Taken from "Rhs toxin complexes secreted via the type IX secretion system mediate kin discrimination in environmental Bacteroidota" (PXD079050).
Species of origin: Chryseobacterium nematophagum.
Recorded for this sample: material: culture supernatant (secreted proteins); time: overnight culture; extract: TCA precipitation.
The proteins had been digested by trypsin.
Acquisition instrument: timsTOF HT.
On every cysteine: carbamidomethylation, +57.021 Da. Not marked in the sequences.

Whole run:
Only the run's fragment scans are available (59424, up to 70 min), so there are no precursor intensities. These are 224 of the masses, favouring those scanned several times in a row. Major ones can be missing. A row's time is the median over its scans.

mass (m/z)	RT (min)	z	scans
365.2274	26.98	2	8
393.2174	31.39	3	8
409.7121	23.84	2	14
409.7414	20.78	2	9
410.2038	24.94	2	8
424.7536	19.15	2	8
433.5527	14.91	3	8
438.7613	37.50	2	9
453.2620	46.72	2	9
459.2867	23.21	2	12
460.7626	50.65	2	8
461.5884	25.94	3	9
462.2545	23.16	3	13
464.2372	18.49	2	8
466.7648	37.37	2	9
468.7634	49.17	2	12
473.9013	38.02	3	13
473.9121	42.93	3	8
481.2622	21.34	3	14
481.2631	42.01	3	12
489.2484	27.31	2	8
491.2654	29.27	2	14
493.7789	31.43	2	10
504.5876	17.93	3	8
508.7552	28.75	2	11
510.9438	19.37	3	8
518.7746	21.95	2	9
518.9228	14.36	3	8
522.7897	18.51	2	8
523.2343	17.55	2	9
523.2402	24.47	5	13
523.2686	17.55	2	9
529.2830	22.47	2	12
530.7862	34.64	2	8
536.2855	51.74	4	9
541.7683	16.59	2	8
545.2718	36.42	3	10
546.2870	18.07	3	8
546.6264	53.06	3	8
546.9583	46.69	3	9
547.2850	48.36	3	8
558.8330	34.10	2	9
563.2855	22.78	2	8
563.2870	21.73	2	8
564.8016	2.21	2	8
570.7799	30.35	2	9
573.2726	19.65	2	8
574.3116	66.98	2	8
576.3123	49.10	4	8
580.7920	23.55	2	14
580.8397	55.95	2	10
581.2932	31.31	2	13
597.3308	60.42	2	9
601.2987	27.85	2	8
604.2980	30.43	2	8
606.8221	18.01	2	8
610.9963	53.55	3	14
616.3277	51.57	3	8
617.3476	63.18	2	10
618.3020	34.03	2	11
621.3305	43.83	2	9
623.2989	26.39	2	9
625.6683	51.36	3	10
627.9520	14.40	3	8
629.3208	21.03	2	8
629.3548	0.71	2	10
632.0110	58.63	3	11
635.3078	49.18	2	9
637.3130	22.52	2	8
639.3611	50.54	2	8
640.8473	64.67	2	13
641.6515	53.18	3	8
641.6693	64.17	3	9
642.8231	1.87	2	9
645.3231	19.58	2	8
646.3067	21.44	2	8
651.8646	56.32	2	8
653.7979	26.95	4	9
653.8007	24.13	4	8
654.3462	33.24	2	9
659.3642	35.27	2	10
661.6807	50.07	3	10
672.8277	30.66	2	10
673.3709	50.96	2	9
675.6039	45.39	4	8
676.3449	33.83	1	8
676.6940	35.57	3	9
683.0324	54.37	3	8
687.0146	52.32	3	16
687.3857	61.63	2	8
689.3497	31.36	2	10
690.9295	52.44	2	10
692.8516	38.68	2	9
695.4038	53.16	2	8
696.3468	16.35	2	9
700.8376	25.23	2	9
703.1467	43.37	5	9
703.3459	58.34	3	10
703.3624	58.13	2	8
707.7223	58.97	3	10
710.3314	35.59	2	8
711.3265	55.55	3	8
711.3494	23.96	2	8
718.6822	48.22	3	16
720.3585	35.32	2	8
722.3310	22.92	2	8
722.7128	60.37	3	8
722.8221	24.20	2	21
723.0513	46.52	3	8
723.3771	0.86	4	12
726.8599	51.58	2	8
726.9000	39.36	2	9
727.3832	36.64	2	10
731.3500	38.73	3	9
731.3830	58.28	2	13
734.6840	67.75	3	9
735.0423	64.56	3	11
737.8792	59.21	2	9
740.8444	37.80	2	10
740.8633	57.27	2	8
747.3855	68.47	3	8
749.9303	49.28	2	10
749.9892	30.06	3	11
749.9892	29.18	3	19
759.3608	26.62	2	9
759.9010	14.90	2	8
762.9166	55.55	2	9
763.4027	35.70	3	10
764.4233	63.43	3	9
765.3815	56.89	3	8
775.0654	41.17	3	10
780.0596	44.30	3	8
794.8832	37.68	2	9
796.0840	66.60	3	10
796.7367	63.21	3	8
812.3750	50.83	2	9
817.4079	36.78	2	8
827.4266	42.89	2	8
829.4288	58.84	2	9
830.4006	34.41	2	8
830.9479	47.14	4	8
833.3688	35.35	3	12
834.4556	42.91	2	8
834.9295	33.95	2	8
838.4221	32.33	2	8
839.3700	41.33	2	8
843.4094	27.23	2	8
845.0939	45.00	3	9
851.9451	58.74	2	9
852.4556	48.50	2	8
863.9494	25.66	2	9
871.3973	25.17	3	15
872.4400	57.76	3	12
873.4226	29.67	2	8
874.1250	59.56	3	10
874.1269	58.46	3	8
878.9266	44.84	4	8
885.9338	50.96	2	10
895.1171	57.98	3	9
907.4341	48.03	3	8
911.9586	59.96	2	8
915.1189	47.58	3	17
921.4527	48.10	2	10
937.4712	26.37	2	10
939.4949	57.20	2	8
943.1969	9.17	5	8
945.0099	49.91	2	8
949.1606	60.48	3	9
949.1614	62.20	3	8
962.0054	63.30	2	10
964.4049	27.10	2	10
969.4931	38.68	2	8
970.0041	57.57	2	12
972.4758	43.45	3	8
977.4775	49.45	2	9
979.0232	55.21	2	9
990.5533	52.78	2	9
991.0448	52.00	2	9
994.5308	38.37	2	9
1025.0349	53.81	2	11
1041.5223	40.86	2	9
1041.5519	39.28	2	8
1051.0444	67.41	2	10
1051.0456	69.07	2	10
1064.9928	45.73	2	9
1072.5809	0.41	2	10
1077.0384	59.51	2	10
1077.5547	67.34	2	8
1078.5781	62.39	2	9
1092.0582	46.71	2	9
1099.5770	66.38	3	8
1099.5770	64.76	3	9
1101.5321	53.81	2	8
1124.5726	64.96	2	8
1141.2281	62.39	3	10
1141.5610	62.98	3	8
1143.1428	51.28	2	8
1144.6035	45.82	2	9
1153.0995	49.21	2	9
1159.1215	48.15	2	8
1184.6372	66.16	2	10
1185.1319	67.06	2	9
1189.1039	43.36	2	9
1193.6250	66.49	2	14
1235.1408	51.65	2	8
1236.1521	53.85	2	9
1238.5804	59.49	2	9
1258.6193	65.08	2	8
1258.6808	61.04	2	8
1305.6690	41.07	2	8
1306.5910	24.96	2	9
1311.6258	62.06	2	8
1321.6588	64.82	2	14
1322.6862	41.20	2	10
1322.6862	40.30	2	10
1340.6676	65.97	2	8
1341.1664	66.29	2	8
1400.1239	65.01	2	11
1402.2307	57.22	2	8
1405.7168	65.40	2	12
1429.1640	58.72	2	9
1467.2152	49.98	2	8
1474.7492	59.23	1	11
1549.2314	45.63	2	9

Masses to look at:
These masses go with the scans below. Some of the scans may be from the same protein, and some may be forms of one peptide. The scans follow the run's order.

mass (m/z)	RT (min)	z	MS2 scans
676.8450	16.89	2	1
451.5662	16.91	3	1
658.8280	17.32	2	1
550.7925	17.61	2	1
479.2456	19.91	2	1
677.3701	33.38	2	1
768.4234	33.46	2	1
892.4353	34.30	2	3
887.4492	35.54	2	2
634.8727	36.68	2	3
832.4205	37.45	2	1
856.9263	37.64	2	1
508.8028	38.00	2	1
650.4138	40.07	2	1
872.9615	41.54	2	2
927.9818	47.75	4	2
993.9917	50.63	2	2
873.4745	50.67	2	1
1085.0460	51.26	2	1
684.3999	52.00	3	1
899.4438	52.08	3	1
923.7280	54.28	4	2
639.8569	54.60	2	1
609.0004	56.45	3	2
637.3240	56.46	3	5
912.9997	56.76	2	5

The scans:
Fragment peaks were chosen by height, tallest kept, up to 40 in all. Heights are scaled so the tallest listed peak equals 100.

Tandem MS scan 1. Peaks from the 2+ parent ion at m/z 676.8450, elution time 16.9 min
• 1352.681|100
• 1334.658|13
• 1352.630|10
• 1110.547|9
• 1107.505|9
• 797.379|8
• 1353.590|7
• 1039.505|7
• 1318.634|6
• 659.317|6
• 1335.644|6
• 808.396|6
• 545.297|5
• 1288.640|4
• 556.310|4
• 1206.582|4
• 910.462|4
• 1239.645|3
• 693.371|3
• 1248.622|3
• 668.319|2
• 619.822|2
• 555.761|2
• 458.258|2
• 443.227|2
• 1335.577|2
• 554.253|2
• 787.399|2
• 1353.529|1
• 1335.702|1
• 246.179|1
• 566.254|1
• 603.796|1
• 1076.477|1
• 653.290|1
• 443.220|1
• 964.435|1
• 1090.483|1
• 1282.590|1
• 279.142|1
Possible peptides:
- NKAEIHDSPDVK (confidence 99%)
From: Uncharacterized protein (D1631_09590, A0A3M7LB99)
Fragment annotation: {"y2": 246.179, "y4": 458.258, "y5": 545.297, "y7": 797.379, "y8": 910.462, "y9": 1039.505, "y10": 1110.547, "y11 2+": 619.822, "b4": 443.227, "b5": 556.310, "b6": 693.371, "b7": 808.396, "b10": 1107.505, "b10 2+": 554.253, "b11": 1206.582, "b11 2+": 603.796, "b10-NH3": 1090.483, "prec-NH3 2+": 668.319, "prec": 1352.681}

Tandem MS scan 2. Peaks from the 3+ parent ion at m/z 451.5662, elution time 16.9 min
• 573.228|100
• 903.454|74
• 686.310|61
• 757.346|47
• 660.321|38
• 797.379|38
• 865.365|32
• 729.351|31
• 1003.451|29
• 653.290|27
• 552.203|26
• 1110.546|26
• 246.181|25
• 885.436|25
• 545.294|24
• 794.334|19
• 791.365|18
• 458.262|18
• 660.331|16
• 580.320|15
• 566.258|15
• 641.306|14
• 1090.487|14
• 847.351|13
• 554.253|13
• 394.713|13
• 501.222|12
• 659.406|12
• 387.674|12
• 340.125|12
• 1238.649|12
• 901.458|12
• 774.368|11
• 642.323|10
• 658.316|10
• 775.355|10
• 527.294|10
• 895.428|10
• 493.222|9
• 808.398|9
Same neutral mass as scan 1, at another charge and at about the same time. The peaks in common include scan 1's b7, b10 2+, y2, y4, y5, y7 and y10.
Possible peptides:
- NKAEIHDSPDVK (confidence 99%)
From: Uncharacterized protein (D1631_09590, A0A3M7LB99)
Fragment annotation: {"y2": 246.181, "y4": 458.262, "y5": 545.294, "y6": 660.321, "y7": 797.379, "y10": 1110.546, "y11": 1238.649, "b7": 808.398, "b8": 895.428, "b10 2+": 554.253, "b7-NH3": 791.365, "b10-NH3": 1090.487, "internal-HDS": 340.125}

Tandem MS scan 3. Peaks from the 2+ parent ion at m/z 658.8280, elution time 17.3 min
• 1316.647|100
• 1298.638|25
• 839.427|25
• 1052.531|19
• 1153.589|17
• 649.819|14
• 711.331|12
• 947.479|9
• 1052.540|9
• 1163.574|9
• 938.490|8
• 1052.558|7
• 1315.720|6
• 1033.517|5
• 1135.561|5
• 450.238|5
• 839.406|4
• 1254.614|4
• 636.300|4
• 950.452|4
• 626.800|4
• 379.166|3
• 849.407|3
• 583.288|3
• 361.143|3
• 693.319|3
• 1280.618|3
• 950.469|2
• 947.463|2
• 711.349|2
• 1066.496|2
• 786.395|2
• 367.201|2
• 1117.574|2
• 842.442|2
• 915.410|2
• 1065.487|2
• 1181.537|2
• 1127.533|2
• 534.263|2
Possible peptides:
- YTNVKENTYGK (confidence 99%)
From: TonB-dependent siderophore receptor (D1632_01600, A0A3M7LGN4)
Fragment annotation: {"y3": 367.201, "y6": 711.331, "y7": 839.427, "y8": 938.490, "y9": 1052.540, "y10": 1153.589, "b3": 379.166, "b7": 849.407, "b8": 950.452, "y4-H2O": 450.238, "y6-H2O": 693.319, "y10-H2O": 1135.561, "prec-H2O 2+": 649.819, "prec": 1316.647}

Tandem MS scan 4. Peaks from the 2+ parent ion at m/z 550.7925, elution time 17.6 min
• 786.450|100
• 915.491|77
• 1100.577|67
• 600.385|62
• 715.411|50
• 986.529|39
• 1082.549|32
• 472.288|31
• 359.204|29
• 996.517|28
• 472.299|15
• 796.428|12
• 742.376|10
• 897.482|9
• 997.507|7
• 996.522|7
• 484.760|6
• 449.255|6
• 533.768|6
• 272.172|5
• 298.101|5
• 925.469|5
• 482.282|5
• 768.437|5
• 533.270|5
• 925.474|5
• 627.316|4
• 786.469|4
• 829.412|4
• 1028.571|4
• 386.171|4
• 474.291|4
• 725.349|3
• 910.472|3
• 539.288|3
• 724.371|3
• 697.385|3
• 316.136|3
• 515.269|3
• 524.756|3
Possible peptides:
- NAEADKISPR (confidence 99%)
From: TonB-dependent siderophore receptor (D1632_01600, A0A3M7LGN4)
Fragment annotation: {"y2": 272.172, "y3": 359.204, "y4": 472.288, "y5": 600.385, "y6": 715.411, "y7": 786.450, "y8": 915.491, "y9": 986.529, "b4": 386.171, "b7": 742.376, "b8": 829.412, "y7-H2O": 768.437, "y8-H2O": 897.482, "y9-H2O 2+": 484.760, "b3-NH3": 298.101, "b7-H2O": 724.371, "b7-NH3": 725.349, "prec": 1100.577}

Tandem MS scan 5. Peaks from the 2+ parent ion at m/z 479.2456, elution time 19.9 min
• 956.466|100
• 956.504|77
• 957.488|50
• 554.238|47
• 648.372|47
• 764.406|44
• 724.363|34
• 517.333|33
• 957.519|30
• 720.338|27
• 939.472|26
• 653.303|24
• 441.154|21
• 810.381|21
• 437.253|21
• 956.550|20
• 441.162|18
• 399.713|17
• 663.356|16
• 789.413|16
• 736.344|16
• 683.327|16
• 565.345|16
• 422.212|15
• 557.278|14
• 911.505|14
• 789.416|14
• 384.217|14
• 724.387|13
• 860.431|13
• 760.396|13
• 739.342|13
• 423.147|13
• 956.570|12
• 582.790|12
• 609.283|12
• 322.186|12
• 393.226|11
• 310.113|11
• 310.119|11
Possible peptides:
- GDHMLVTGK (confidence 99%)
From: Glutamine cyclotransferase (D1632_08895, A0A3M7LBY2)
Fragment annotation: {"y5": 517.333, "y6": 648.372, "b3": 310.113, "b4": 441.154, "b5": 554.238, "b6": 653.303, "y7-H2O 2+": 384.217, "b4-H2O": 423.147, "b7-H2O": 736.344}

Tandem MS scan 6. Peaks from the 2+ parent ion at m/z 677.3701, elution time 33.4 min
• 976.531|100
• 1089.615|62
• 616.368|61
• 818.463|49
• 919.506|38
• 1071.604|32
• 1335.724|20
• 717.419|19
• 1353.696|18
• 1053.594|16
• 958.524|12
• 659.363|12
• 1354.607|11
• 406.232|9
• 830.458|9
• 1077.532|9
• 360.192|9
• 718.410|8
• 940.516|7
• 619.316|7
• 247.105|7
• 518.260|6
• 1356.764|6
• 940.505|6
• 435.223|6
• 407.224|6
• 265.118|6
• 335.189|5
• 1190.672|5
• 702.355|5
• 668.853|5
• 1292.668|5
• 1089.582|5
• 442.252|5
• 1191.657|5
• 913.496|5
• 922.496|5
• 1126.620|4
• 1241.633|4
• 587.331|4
Possible peptides:
- YTLGTTTPLASTK (confidence 99%)
From: Glutamine cyclotransferase (D1632_08895, A0A3M7LBY2)
Fragment annotation: {"y3": 335.189, "y4": 406.232, "y6": 616.368, "y7": 717.419, "y8": 818.463, "y9": 919.506, "y10": 976.531, "y11": 1089.615, "y12": 1190.672, "b2": 265.118, "b4": 435.223, "y10-H2O": 958.524, "y11-H2O": 1071.604, "y12-NH3 2+": 587.331, "b2-H2O": 247.105, "b3-H2O": 360.192, "b5-H2O": 518.260, "b6-H2O": 619.316, "prec-NH3 2+": 668.853}

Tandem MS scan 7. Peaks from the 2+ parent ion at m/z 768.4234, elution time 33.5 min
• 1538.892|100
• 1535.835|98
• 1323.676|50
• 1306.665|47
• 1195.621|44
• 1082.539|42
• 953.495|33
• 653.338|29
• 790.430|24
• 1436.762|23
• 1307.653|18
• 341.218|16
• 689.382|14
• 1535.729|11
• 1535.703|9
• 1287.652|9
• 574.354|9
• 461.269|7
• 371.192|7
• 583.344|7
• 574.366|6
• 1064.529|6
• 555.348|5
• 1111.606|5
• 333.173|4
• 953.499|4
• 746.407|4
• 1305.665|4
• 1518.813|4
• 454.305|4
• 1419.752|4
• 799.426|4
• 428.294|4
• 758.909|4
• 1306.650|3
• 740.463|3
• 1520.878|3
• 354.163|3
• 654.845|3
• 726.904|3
Possible peptides:
- VIQLEYTDLKGEK (confidence 99%)
From: Peptide deformylase-like (D1631_12750, A0A3M7TLM1)
Fragment annotation: {"y3": 333.173, "y4": 461.269, "y5": 574.354, "y6": 689.382, "y7": 790.430, "y8": 953.495, "y9": 1082.539, "y10": 1195.621, "y11": 1323.676, "y12": 1436.762, "b3": 341.218, "b4": 454.305, "b5": 583.344, "b6": 746.407, "y9-H2O": 1064.529, "y11-H2O": 1305.665, "y11-NH3": 1306.650, "y11-H2O 2+": 653.338, "a5": 555.348, "prec": 1535.835, "internal-QLE": 371.192}

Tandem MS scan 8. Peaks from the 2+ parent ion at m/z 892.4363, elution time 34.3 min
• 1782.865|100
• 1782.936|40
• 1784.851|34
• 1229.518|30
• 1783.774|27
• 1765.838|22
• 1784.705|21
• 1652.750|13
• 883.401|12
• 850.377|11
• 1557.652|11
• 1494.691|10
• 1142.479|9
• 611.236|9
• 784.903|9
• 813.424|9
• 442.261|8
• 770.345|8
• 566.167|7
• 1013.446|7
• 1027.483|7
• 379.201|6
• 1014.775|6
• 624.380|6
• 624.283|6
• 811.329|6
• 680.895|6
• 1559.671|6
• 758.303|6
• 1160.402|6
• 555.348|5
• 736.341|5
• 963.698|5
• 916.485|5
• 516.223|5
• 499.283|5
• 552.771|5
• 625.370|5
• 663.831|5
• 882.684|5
Possible peptides:
- ILNTLSEYNNSMEQK (confidence 90%)
From: Glutamine cyclotransferase (D1632_08895, A0A3M7LBY2)
Fragment annotation: {"y6": 736.341, "y7": 850.377, "y8": 1013.446, "y9": 1142.479, "y10": 1229.518, "b4": 442.261, "b5": 555.348, "y13-H2O 2+": 770.345, "y14-H2O": 1652.750, "b6-H2O": 624.380, "b6-NH3": 625.370, "b8-H2O": 916.485}

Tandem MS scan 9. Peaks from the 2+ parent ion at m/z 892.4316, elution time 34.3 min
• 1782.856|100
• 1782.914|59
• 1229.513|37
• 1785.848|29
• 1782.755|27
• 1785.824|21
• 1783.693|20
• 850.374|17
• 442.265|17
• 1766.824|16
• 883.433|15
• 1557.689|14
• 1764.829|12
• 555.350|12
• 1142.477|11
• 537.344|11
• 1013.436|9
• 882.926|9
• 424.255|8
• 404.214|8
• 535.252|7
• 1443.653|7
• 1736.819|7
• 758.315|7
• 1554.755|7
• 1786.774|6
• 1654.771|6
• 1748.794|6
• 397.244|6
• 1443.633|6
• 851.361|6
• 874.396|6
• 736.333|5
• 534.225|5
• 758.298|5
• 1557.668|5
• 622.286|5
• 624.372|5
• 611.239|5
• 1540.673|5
The same precursor as scan 8 and at about the same time. Recurring here: that scan's b4, b5, y6, y7, y8, y9 and y10.
Possible peptides:
- ILNTLSEYNNSMEQK (confidence 99%)
From: Glutamine cyclotransferase (D1632_08895, A0A3M7LBY2)
Fragment annotation: {"y3": 404.214, "y4": 535.252, "y5": 622.286, "y6": 736.333, "y7": 850.374, "y8": 1013.436, "y9": 1142.477, "y10": 1229.513, "y12": 1443.633, "y13": 1557.689, "b4": 442.265, "b5": 555.350, "y13-NH3": 1540.673, "b4-H2O": 424.255, "b5-H2O": 537.344, "b6-H2O": 624.372, "prec-H2O 2+": 883.433}

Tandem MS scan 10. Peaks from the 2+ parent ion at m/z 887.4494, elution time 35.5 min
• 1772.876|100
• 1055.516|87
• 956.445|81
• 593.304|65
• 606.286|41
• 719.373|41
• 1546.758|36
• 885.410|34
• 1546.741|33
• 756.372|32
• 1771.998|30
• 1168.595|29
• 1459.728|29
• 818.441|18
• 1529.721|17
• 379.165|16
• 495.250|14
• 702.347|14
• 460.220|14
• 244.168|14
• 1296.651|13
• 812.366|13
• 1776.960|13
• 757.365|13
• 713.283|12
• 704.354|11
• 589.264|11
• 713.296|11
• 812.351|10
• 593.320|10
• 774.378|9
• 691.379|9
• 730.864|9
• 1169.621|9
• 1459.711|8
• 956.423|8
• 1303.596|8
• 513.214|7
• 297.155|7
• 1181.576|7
Possible peptides:
- NISYQIVAEYPHDPK (confidence 99%)
From: Glutamine cyclotransferase (D1632_08895, A0A3M7LBY2)
Fragment annotation: {"y2": 244.168, "y5": 593.304, "y6": 756.372, "y7": 885.410, "y8": 956.445, "y9": 1055.516, "y10": 1168.595, "y11": 1296.651, "y12": 1459.728, "y13": 1546.758, "b5": 606.286, "b6": 719.373, "b7": 818.441, "b10": 1181.576, "y13-NH3": 1529.721, "b3-H2O": 297.155, "b4-H2O": 460.220, "b5-NH3": 589.264, "b6-NH3": 702.347, "b13-NH3 2+": 757.365, "a6": 691.379}

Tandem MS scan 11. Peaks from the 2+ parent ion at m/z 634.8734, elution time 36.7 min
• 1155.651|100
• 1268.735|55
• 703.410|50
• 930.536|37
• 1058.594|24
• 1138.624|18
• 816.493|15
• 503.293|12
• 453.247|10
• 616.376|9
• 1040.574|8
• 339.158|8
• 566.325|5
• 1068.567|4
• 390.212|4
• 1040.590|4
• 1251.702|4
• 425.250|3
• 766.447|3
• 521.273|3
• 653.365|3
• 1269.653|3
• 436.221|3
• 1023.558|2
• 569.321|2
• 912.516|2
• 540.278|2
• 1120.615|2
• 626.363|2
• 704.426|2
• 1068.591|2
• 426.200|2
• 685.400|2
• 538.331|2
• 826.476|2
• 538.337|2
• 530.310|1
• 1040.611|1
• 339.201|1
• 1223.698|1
Possible peptides:
- IPQNISIITNR (confidence 99%)
From: TonB-dependent siderophore receptor (D1632_01600, A0A3M7LGN4)
Fragment annotation: {"y3": 390.212, "y4": 503.293, "y5": 616.376, "y6": 703.410, "y7": 816.493, "y8": 930.536, "y9": 1058.594, "y10": 1155.651, "b3": 339.201, "b4": 453.247, "b5": 566.325, "b6": 653.365, "b7": 766.447, "y6-H2O": 685.400, "y8-H2O": 912.516, "y9-H2O": 1040.590, "y10-NH3": 1138.624, "y10-H2O 2+": 569.321, "b4-NH3": 436.221, "a4": 425.250, "a5": 538.337, "prec-NH3 2+": 626.363, "prec": 1268.735, "internal-PQNIS": 540.278}

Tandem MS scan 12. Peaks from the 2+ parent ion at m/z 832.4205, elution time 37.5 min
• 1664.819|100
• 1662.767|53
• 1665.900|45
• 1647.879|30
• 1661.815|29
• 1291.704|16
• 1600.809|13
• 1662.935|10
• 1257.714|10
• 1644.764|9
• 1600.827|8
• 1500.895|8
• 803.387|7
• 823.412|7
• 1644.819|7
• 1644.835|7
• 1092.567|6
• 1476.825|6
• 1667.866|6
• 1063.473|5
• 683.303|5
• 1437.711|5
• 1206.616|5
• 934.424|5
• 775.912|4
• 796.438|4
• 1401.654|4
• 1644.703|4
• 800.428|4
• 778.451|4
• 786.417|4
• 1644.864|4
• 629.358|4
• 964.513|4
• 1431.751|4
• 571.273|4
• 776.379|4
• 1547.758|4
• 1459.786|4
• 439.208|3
Possible peptides:
- GGETLNQDATVNVFAK (confidence 90%)
From: Glutamine cyclotransferase (D1632_08895, A0A3M7LBY2)
Fragment annotation: {"y7": 778.451, "y9": 964.513, "y10": 1092.567, "y11": 1206.616, "b7-NH3": 683.303, "prec-H2O 2+": 823.412}

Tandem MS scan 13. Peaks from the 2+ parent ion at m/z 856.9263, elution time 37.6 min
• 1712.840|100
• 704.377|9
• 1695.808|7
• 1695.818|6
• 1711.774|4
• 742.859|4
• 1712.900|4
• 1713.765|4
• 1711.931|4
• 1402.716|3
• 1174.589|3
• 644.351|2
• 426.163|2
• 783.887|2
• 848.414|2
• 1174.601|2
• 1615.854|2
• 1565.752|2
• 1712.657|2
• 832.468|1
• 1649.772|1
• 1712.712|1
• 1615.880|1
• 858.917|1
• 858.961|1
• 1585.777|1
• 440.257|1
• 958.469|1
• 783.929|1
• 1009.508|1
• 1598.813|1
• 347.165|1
Possible peptides:
- FYDINNNKPLFGDR (confidence 90%)
From: Pectate lyase (pelA, A0A3M7L8R8)
Fragment annotation: {"y3": 347.165, "y6": 704.377, "y7": 832.468, "y10": 1174.601, "y11 2+": 644.351, "y12": 1402.716, "y13": 1565.752, "b3": 426.163, "prec-NH3 2+": 848.414, "prec": 1712.840}

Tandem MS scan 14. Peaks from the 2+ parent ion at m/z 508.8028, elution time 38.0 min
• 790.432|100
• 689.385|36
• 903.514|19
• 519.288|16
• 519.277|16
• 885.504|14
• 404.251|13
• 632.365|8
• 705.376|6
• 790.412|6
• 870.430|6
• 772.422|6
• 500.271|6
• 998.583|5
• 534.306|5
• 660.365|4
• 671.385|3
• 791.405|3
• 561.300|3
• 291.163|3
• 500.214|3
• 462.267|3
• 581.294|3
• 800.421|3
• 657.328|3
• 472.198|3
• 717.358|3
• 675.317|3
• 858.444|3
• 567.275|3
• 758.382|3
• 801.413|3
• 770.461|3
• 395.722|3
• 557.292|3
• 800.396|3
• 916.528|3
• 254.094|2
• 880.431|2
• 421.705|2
Possible peptides:
- ILTGLDLGSK (confidence 99%)
From: TonB-dependent siderophore receptor (D1632_01600, A0A3M7LGN4)
Fragment annotation: {"y3": 291.163, "y4": 404.251, "y5": 519.277, "y6": 632.365, "y7": 689.385, "y8": 790.432, "y8 2+": 395.722, "y9": 903.514, "y8-H2O": 772.422, "y9-H2O": 885.504}

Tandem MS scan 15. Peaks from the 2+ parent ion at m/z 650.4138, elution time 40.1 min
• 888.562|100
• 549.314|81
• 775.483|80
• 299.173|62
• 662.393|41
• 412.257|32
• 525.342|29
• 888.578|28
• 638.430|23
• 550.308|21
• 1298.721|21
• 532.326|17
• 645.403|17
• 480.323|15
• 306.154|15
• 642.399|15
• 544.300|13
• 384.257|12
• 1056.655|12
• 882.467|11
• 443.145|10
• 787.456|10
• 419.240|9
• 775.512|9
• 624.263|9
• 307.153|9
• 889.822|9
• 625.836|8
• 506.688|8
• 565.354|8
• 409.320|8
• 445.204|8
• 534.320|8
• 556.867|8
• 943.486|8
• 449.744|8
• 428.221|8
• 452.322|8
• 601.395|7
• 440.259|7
Possible peptides:
- IGQILLIPHAPK (confidence 99%)
From: Alkaline phosphatase family protein (D1632_17130, A0A3M7L5N5)
Fragment annotation: {"y5": 549.314, "y6": 662.393, "y7": 775.483, "y8": 888.562, "y10 2+": 565.354, "b3": 299.173, "b4": 412.257, "b5": 525.342, "b6": 638.430, "b10": 1056.655, "internal-PHA": 306.154, "internal-IPHA": 419.240}

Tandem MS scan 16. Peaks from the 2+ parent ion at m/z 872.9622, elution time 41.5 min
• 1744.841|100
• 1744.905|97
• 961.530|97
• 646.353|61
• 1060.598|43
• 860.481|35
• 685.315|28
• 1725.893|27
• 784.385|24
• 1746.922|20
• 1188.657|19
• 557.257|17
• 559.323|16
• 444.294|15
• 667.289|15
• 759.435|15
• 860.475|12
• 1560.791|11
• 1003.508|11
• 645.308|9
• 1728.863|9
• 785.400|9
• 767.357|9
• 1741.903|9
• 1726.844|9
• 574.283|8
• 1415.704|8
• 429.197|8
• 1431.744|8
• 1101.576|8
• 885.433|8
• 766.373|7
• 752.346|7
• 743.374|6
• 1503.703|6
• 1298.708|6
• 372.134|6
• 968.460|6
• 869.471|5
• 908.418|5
Possible peptides:
- ALEDQQVTTLSDGVLR (confidence 99%)
From: TonB-dependent siderophore receptor (D1632_01600, A0A3M7LGN4)
Fragment annotation: {"y4": 444.294, "y5": 559.323, "y6": 646.353, "y7": 759.435, "y8": 860.481, "y9": 961.530, "y10": 1060.598, "y11": 1188.657, "y13": 1431.744, "y14": 1560.791, "b4": 429.197, "b5": 557.257, "b6": 685.315, "b7": 784.385, "b8": 885.433, "y12-H2O": 1298.708, "b7-H2O": 766.373, "b7-NH3": 767.357, "b9-H2O": 968.460, "prec": 1744.905}

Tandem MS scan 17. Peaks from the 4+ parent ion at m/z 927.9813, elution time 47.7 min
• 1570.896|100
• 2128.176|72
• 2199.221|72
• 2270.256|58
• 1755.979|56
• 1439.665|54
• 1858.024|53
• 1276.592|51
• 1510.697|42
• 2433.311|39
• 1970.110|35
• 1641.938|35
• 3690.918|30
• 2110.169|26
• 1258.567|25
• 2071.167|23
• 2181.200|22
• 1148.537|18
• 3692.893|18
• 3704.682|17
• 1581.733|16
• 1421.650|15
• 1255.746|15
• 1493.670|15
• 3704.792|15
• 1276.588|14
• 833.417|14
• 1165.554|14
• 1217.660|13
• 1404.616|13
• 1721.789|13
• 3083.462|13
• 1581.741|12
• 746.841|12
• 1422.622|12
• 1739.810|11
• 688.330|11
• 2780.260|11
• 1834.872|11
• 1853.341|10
Possible peptides:
- QLTFNTQSNNQYAAGTLTNAPFAPIALTDKDKVR (confidence 90%)
From: PorT family protein (D1632_08980, A0A3M7LCG6)
Fragment annotation: {"y11": 1255.746, "y14": 1570.896, "y15": 1641.938, "y16": 1755.979, "y18": 1970.110, "y19": 2071.167, "y20": 2128.176, "y21": 2199.221, "y22": 2270.256, "y23": 2433.311, "b7": 833.417, "b10": 1148.537, "b11": 1276.592, "b12": 1439.665, "b13": 1510.697, "b14": 1581.733, "b16": 1739.810, "y20-H2O": 2110.169, "y21-H2O": 2181.200, "b6-NH3": 688.330, "b12-H2O": 1421.650, "b12-NH3": 1422.622, "b13-NH3": 1493.670, "b16-H2O": 1721.789, "b17-H2O": 1834.872}

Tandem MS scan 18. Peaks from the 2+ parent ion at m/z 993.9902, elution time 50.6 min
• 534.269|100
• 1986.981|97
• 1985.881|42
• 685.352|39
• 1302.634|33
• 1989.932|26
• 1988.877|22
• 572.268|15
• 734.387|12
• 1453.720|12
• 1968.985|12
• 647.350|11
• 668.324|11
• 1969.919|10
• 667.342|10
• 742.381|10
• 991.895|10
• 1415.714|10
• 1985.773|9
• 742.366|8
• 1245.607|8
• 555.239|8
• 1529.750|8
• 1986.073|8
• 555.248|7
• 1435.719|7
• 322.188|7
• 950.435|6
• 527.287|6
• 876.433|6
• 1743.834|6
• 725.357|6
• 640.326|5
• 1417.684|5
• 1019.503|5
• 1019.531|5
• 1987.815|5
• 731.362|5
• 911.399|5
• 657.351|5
Possible peptides:
- SELQNLGPEGDLSIPDFR (confidence 99%)
From: Peptide deformylase-like (D1631_12750, A0A3M7TLM1)
Fragment annotation: {"y2": 322.188, "y4": 534.269, "y5": 647.350, "y6": 734.387, "y9": 1019.503, "y11": 1245.607, "y12": 1302.634, "y13": 1415.714, "y14": 1529.750, "b5": 572.268, "b6": 685.352, "b7": 742.366, "b14": 1453.720, "b5-NH3": 555.239, "b6-H2O": 667.342, "b6-NH3": 668.324, "b7-NH3": 725.357, "b14-H2O": 1435.719, "prec": 1986.981}

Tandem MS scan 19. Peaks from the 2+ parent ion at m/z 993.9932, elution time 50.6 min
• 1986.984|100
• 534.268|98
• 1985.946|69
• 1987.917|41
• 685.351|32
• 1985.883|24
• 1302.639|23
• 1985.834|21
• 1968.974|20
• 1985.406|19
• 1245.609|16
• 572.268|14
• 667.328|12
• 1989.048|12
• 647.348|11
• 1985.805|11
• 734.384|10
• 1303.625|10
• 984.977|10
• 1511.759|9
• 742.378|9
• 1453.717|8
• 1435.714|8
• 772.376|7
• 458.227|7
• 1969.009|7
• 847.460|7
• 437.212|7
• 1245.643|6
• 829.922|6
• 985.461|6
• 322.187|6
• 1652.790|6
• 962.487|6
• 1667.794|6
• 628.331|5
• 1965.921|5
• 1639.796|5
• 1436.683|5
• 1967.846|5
Same precursor as scan 18 and at about the same time. Shared peaks include scan 18's b7, b14, y2, y4, y5, y6, y11 and y12.
Possible peptides:
- SELQNLGPEGDLSIPDFR (confidence 99%)
From: Peptide deformylase-like (D1631_12750, A0A3M7TLM1)
Fragment annotation: {"y2": 322.187, "y3": 437.212, "y4": 534.268, "y5": 647.348, "y6": 734.384, "y7": 847.460, "y8": 962.487, "y11": 1245.609, "y12": 1302.639, "b4": 458.227, "b5": 572.268, "b6": 685.351, "b7": 742.378, "b14": 1453.717, "y14-H2O": 1511.759, "y15-H2O": 1639.796, "b6-H2O": 667.328, "b14-H2O": 1435.714, "b14-NH3": 1436.683, "prec-H2O 2+": 984.977, "prec-NH3 2+": 985.461, "prec": 1986.984}

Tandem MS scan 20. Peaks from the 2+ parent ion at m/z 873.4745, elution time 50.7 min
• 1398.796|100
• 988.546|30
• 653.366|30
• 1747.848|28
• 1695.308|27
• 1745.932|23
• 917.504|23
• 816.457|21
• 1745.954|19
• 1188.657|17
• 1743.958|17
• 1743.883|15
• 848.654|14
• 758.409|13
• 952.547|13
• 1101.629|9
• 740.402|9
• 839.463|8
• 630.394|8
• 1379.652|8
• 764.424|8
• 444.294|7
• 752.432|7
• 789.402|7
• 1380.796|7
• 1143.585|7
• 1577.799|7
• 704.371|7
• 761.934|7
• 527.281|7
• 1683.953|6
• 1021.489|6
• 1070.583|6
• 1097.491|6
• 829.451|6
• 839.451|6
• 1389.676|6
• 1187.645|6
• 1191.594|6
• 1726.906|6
Possible peptides:
- AFEPISLATGESVGIVR (confidence 99%)
From: Pectate lyase (pelA, A0A3M7L8R8)
Fragment annotation: {"y4": 444.294, "y6": 630.394, "y8": 816.457, "y9": 917.504, "y10": 988.546, "y11": 1101.629, "y12": 1188.657, "y14": 1398.796, "y15 2+": 764.424, "b7": 758.409, "b8": 829.451, "y14-H2O": 1380.796, "b7-H2O": 740.402, "prec": 1745.954}

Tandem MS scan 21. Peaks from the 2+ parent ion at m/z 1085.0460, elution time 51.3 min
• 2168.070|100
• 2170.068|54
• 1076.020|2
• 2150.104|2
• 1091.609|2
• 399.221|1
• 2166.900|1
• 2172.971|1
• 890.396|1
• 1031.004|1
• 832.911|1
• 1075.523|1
Possible peptides:
- GPSGFLMSNGEPSGIYNIVTK selected as M+1 (confidence 45%)
From: TonB-dependent siderophore receptor (D1632_01600, A0A3M7LGN4), if the peptide is right
Fragment annotation: {"y10": 1091.609, "prec-H2O 2+": 1075.523, "prec-NH3 2+": 1076.020, "prec": 2168.070}

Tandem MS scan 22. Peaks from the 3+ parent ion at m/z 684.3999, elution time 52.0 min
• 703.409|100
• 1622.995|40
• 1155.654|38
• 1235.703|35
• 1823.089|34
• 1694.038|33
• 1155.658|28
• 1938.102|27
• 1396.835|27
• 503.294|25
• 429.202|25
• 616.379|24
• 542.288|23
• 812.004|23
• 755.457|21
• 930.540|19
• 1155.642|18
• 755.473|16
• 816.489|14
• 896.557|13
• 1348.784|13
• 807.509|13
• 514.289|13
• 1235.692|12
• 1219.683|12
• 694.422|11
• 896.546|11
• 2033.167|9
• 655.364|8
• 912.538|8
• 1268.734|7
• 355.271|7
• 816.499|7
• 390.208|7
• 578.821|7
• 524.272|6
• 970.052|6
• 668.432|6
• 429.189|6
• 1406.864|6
Relative to scan 11, this peptide measures about 782.45 Da heavier. The peaks in common include scan 11's y3, y4, y5, y6, y7, y8 and y10. Shifted by that mass: scan 11's b4 to 1235.703 (b11 here), b5 to 1348.784 (b12 here).
Possible peptides:
- LDEALIKIPQNISIITNR (confidence 99%)
From: TonB-dependent siderophore receptor (D1632_01600, A0A3M7LGN4)
Fragment annotation: {"y3": 390.208, "y4": 503.294, "y5": 616.379, "y6": 703.409, "y7": 816.489, "y8": 930.540, "y10": 1155.642, "y11": 1268.734, "y12": 1396.835, "y13 2+": 755.457, "y14": 1622.995, "y14 2+": 812.004, "y15": 1694.038, "y16": 1823.089, "y17": 1938.102, "b4": 429.202, "b5": 542.288, "b6": 655.364, "b8": 896.546, "b11": 1235.703, "b12": 1348.784, "y8-H2O": 912.538, "b5-H2O": 524.272, "a5": 514.289, "internal-LIK": 355.271}

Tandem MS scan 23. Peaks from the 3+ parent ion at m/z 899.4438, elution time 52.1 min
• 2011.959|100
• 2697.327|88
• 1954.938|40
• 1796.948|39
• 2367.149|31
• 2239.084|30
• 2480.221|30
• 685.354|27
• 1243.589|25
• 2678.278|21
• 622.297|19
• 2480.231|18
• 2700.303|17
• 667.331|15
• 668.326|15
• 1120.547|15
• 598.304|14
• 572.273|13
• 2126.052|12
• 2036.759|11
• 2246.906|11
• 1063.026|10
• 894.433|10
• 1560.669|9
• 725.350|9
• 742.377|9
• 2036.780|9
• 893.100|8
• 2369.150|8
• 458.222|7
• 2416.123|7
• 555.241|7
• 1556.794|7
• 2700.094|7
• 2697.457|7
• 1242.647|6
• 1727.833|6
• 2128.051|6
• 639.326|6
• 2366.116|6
Compared with scan 19, the neutral mass is about 709.34 Da heavier. The peaks in common include scan 19's b4, b5, b6 and b7. Shifted by that mass: that scan's y4 to 1243.589 (y9 here), y7 to 1556.794 (y12 here), y11 to 1954.938 (y16 here), y12 to 2011.959 (y17 here).
Possible peptides:
- SELQNLGPEGDLSIPDFRDQFYR (confidence 90%)
From: Peptide deformylase-like (D1631_12750, A0A3M7TLM1)
Fragment annotation: {"y9": 1243.589, "y9 2+": 622.297, "y12": 1556.794, "y16": 1954.938, "y17": 2011.959, "y18 2+": 1063.026, "y19": 2239.084, "y20": 2367.149, "y21": 2480.221, "b4": 458.222, "b5": 572.273, "b6": 685.354, "b7": 742.377, "b5-NH3": 555.241, "b6-NH3": 668.326, "b7-NH3": 725.350}

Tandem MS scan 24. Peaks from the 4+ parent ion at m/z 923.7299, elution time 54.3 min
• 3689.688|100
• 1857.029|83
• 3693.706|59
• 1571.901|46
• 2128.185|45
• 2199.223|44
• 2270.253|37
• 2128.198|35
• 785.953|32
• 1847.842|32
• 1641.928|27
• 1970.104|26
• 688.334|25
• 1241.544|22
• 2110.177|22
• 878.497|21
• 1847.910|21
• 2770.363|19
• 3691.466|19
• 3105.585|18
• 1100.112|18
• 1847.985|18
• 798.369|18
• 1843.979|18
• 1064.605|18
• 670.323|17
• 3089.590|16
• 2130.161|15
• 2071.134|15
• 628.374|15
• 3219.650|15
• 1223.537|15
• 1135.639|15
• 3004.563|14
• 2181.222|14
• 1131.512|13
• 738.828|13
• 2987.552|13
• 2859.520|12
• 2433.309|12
Relative to scan 17, the neutral mass is about 17.01 Da lighter. Shared peaks include scan 17's y15, y18, y19, y20, y21, y22 and y23. Shifted by that mass: that scan's b10 to 1131.512.
Possible peptides:
- [-17.0265]-QLTFNTQSNNQYAAGTLTNAPFAPIALTDKDKVR (confidence 90%)
From: PorT family protein (D1632_08980, A0A3M7LCG6)
Fragment annotation: {"y11 2+": 628.374, "y14 2+": 785.953, "y15": 1641.928, "y16 2+": 878.497, "y17": 1857.029, "y18": 1970.104, "y19": 2071.134, "y20": 2128.185, "y20 2+": 1064.605, "y21": 2199.223, "y21 2+": 1100.112, "y22": 2270.253, "y22 2+": 1135.639, "y23": 2433.309, "y28": 3004.563, "y29": 3105.585, "y30": 3219.650, "b6": 688.334, "b10": 1131.512, "y20-H2O": 2110.177, "y21-H2O": 2181.222, "y28-NH3": 2987.552, "b6-H2O": 670.323, "b11-H2O": 1241.544}

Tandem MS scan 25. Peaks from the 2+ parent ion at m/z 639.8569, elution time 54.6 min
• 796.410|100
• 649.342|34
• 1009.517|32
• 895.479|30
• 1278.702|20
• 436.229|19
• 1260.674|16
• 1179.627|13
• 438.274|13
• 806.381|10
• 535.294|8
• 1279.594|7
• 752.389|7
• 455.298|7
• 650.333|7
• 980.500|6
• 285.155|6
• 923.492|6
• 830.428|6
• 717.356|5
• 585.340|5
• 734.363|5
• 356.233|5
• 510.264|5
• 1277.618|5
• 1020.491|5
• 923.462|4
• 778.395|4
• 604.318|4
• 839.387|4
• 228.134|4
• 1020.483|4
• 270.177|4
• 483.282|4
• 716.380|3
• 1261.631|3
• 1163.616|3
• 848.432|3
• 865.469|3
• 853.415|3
Possible peptides:
- VGLNVFNVFNR (confidence 99%)
From: TonB-dependent siderophore receptor (D1632_01600, A0A3M7LGN4)
Fragment annotation: {"y3": 436.229, "y4": 535.294, "y5": 649.342, "y6": 796.410, "y7": 895.479, "y8": 1009.517, "y10": 1179.627, "b3": 270.177, "internal-LN": 228.134, "internal-GLN": 285.155}

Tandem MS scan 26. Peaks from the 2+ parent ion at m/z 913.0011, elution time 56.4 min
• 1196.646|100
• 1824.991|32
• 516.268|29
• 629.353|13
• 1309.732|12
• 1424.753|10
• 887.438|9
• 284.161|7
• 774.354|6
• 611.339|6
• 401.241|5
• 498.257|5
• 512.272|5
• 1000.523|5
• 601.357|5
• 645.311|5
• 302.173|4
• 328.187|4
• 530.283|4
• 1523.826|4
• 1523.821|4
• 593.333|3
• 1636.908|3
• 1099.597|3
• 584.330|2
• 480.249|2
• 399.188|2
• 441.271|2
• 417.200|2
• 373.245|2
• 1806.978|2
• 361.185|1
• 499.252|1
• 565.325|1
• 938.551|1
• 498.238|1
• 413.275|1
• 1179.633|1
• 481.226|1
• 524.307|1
Possible peptides:
- STLVDIPVLLEFHGER (confidence 99%)
From: PorT family protein (D1632_08980, A0A3M7LCG6)
Fragment annotation: {"y3": 361.185, "y4": 498.238, "y5": 645.311, "y6": 774.354, "y7": 887.438, "y8": 1000.523, "y9": 1099.597, "y10": 1196.646, "y11": 1309.732, "y12": 1424.753, "y13": 1523.821, "y14": 1636.908, "b3": 302.173, "b4": 401.241, "b5": 516.268, "b6": 629.353, "b9": 938.551, "b3-H2O": 284.161, "b5-H2O": 498.257, "b6-H2O": 611.339, "a4": 373.245, "a6": 601.357, "prec": 1824.991, "internal-LVD": 328.187, "internal-LVDI": 441.271}

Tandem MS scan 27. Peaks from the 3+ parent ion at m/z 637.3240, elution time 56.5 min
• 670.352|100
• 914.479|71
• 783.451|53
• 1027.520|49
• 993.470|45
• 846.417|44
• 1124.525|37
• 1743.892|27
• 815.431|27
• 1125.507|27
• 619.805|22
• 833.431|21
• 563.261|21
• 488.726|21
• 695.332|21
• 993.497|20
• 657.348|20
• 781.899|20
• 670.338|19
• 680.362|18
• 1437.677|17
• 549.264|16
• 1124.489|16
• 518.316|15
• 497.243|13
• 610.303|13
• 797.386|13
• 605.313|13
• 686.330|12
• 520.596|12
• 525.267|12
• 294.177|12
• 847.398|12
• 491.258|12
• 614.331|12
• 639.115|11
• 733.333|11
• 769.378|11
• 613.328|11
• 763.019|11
Possible peptides: unknown

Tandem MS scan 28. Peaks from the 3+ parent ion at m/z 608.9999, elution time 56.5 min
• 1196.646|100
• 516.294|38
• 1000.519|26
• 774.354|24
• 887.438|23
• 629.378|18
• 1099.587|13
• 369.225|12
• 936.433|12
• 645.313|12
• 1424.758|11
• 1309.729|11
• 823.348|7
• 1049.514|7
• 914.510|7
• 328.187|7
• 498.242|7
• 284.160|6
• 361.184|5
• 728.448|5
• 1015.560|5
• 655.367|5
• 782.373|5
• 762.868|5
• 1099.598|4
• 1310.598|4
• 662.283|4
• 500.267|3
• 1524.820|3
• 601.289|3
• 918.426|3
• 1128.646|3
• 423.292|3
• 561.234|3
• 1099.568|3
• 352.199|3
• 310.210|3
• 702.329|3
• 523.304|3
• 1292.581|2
Same neutral mass as scan 26, in a different charge state and at about the same time. Recurring here: that scan's y5, y6, y7, y8, y9, y10, y11 and y12.
Possible peptides:
- STLVDIPVLLEFHGER (confidence 99%)
From: PorT family protein (D1632_08980, A0A3M7LCG6)
Fragment annotation: {"y3": 361.184, "y4": 498.242, "y5": 645.313, "y6": 774.354, "y7": 887.438, "y8": 1000.519, "y9": 1099.587, "y10": 1196.646, "y11": 1309.729, "y11 2+": 655.367, "y12": 1424.758, "b3-H2O": 284.160, "internal-IPV": 310.210, "internal-LVD": 328.187}

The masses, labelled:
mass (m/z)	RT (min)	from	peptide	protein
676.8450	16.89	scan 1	NKAEIHDSPDVK	Uncharacterized protein (A0A3M7LB99)
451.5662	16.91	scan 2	NKAEIHDSPDVK	Uncharacterized protein (A0A3M7LB99)
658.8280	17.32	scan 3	YTNVKENTYGK	TonB-dependent siderophore receptor (A0A3M7LGN4)
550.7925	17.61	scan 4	NAEADKISPR	TonB-dependent siderophore receptor (A0A3M7LGN4)
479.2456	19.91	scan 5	GDHMLVTGK	Glutamine cyclotransferase (A0A3M7LBY2)
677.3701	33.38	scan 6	YTLGTTTPLASTK	Glutamine cyclotransferase (A0A3M7LBY2)
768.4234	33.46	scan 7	VIQLEYTDLKGEK	Peptide deformylase-like (A0A3M7TLM1)
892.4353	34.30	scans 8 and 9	ILNTLSEYNNSMEQK	Glutamine cyclotransferase (A0A3M7LBY2)
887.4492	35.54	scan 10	NISYQIVAEYPHDPK	Glutamine cyclotransferase (A0A3M7LBY2)
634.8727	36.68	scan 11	IPQNISIITNR	TonB-dependent siderophore receptor (A0A3M7LGN4)
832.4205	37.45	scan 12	GGETLNQDATVNVFAK	Glutamine cyclotransferase (A0A3M7LBY2)
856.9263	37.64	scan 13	FYDINNNKPLFGDR	pelA
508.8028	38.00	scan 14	ILTGLDLGSK	TonB-dependent siderophore receptor (A0A3M7LGN4)
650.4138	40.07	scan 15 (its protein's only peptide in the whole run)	IGQILLIPHAPK	Alkaline phosphatase family protein (A0A3M7L5N5) (rests on one peptide)
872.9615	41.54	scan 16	ALEDQQVTTLSDGVLR	TonB-dependent siderophore receptor (A0A3M7LGN4)
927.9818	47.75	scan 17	QLTFNTQSNNQYAAGTLTNAPFAPIALTDKDKVR	PorT family protein (A0A3M7LCG6)
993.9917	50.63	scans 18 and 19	SELQNLGPEGDLSIPDFR	Peptide deformylase-like (A0A3M7TLM1)
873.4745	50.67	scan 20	AFEPISLATGESVGIVR	pelA
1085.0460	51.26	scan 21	GPSGFLMSNGEPSGIYNIVTK selected as M+1 (only a guess)	TonB-dependent siderophore receptor (A0A3M7LGN4), if the peptide is right
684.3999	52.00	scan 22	LDEALIKIPQNISIITNR	TonB-dependent siderophore receptor (A0A3M7LGN4)
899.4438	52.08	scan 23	SELQNLGPEGDLSIPDFRDQFYR	Peptide deformylase-like (A0A3M7TLM1)
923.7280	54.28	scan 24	[-17.0265]-QLTFNTQSNNQYAAGTLTNAPFAPIALTDKDKVR	PorT family protein (A0A3M7LCG6)
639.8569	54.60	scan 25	VGLNVFNVFNR	TonB-dependent siderophore receptor (A0A3M7LGN4)
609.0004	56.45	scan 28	STLVDIPVLLEFHGER	PorT family protein (A0A3M7LCG6)
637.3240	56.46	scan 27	unknown	-
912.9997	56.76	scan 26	STLVDIPVLLEFHGER	PorT family protein (A0A3M7LCG6)

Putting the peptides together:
- Scans 3, 4, 11, 14, 16, 22 and 25: 7 peptides of TonB-dependent siderophore receptor (D1632_01600, A0A3M7LGN4). These scans cover residues 53-86, 359-368, 448-468 and 672-682 of its 712 residues. Scan 21 may belong here too.
- Scans 5, 6, 8, 9, 10 and 12: 5 peptides of Glutamine cyclotransferase (D1632_08895, A0A3M7LBY2). These scans cover residues 24-38, 93-108, 113-127, 155-167 and 321-329 of its 341 residues.
- Scans 7, 18, 19 and 23: 3 peptides of Peptide deformylase-like (D1631_12750, A0A3M7TLM1). These scans cover residues 121-143 and 146-158 of its 209 residues.
- Scans 13 and 20: 2 peptides of Pectate lyase (pelA, A0A3M7L8R8). These scans cover residues 208-224 and 281-294 of its 339 residues.
- Scans 17, 24, 26 and 28: 2 peptides of PorT family protein (D1632_08980, A0A3M7LCG6). These scans cover residues 107-140 and 144-159 of its 260 residues.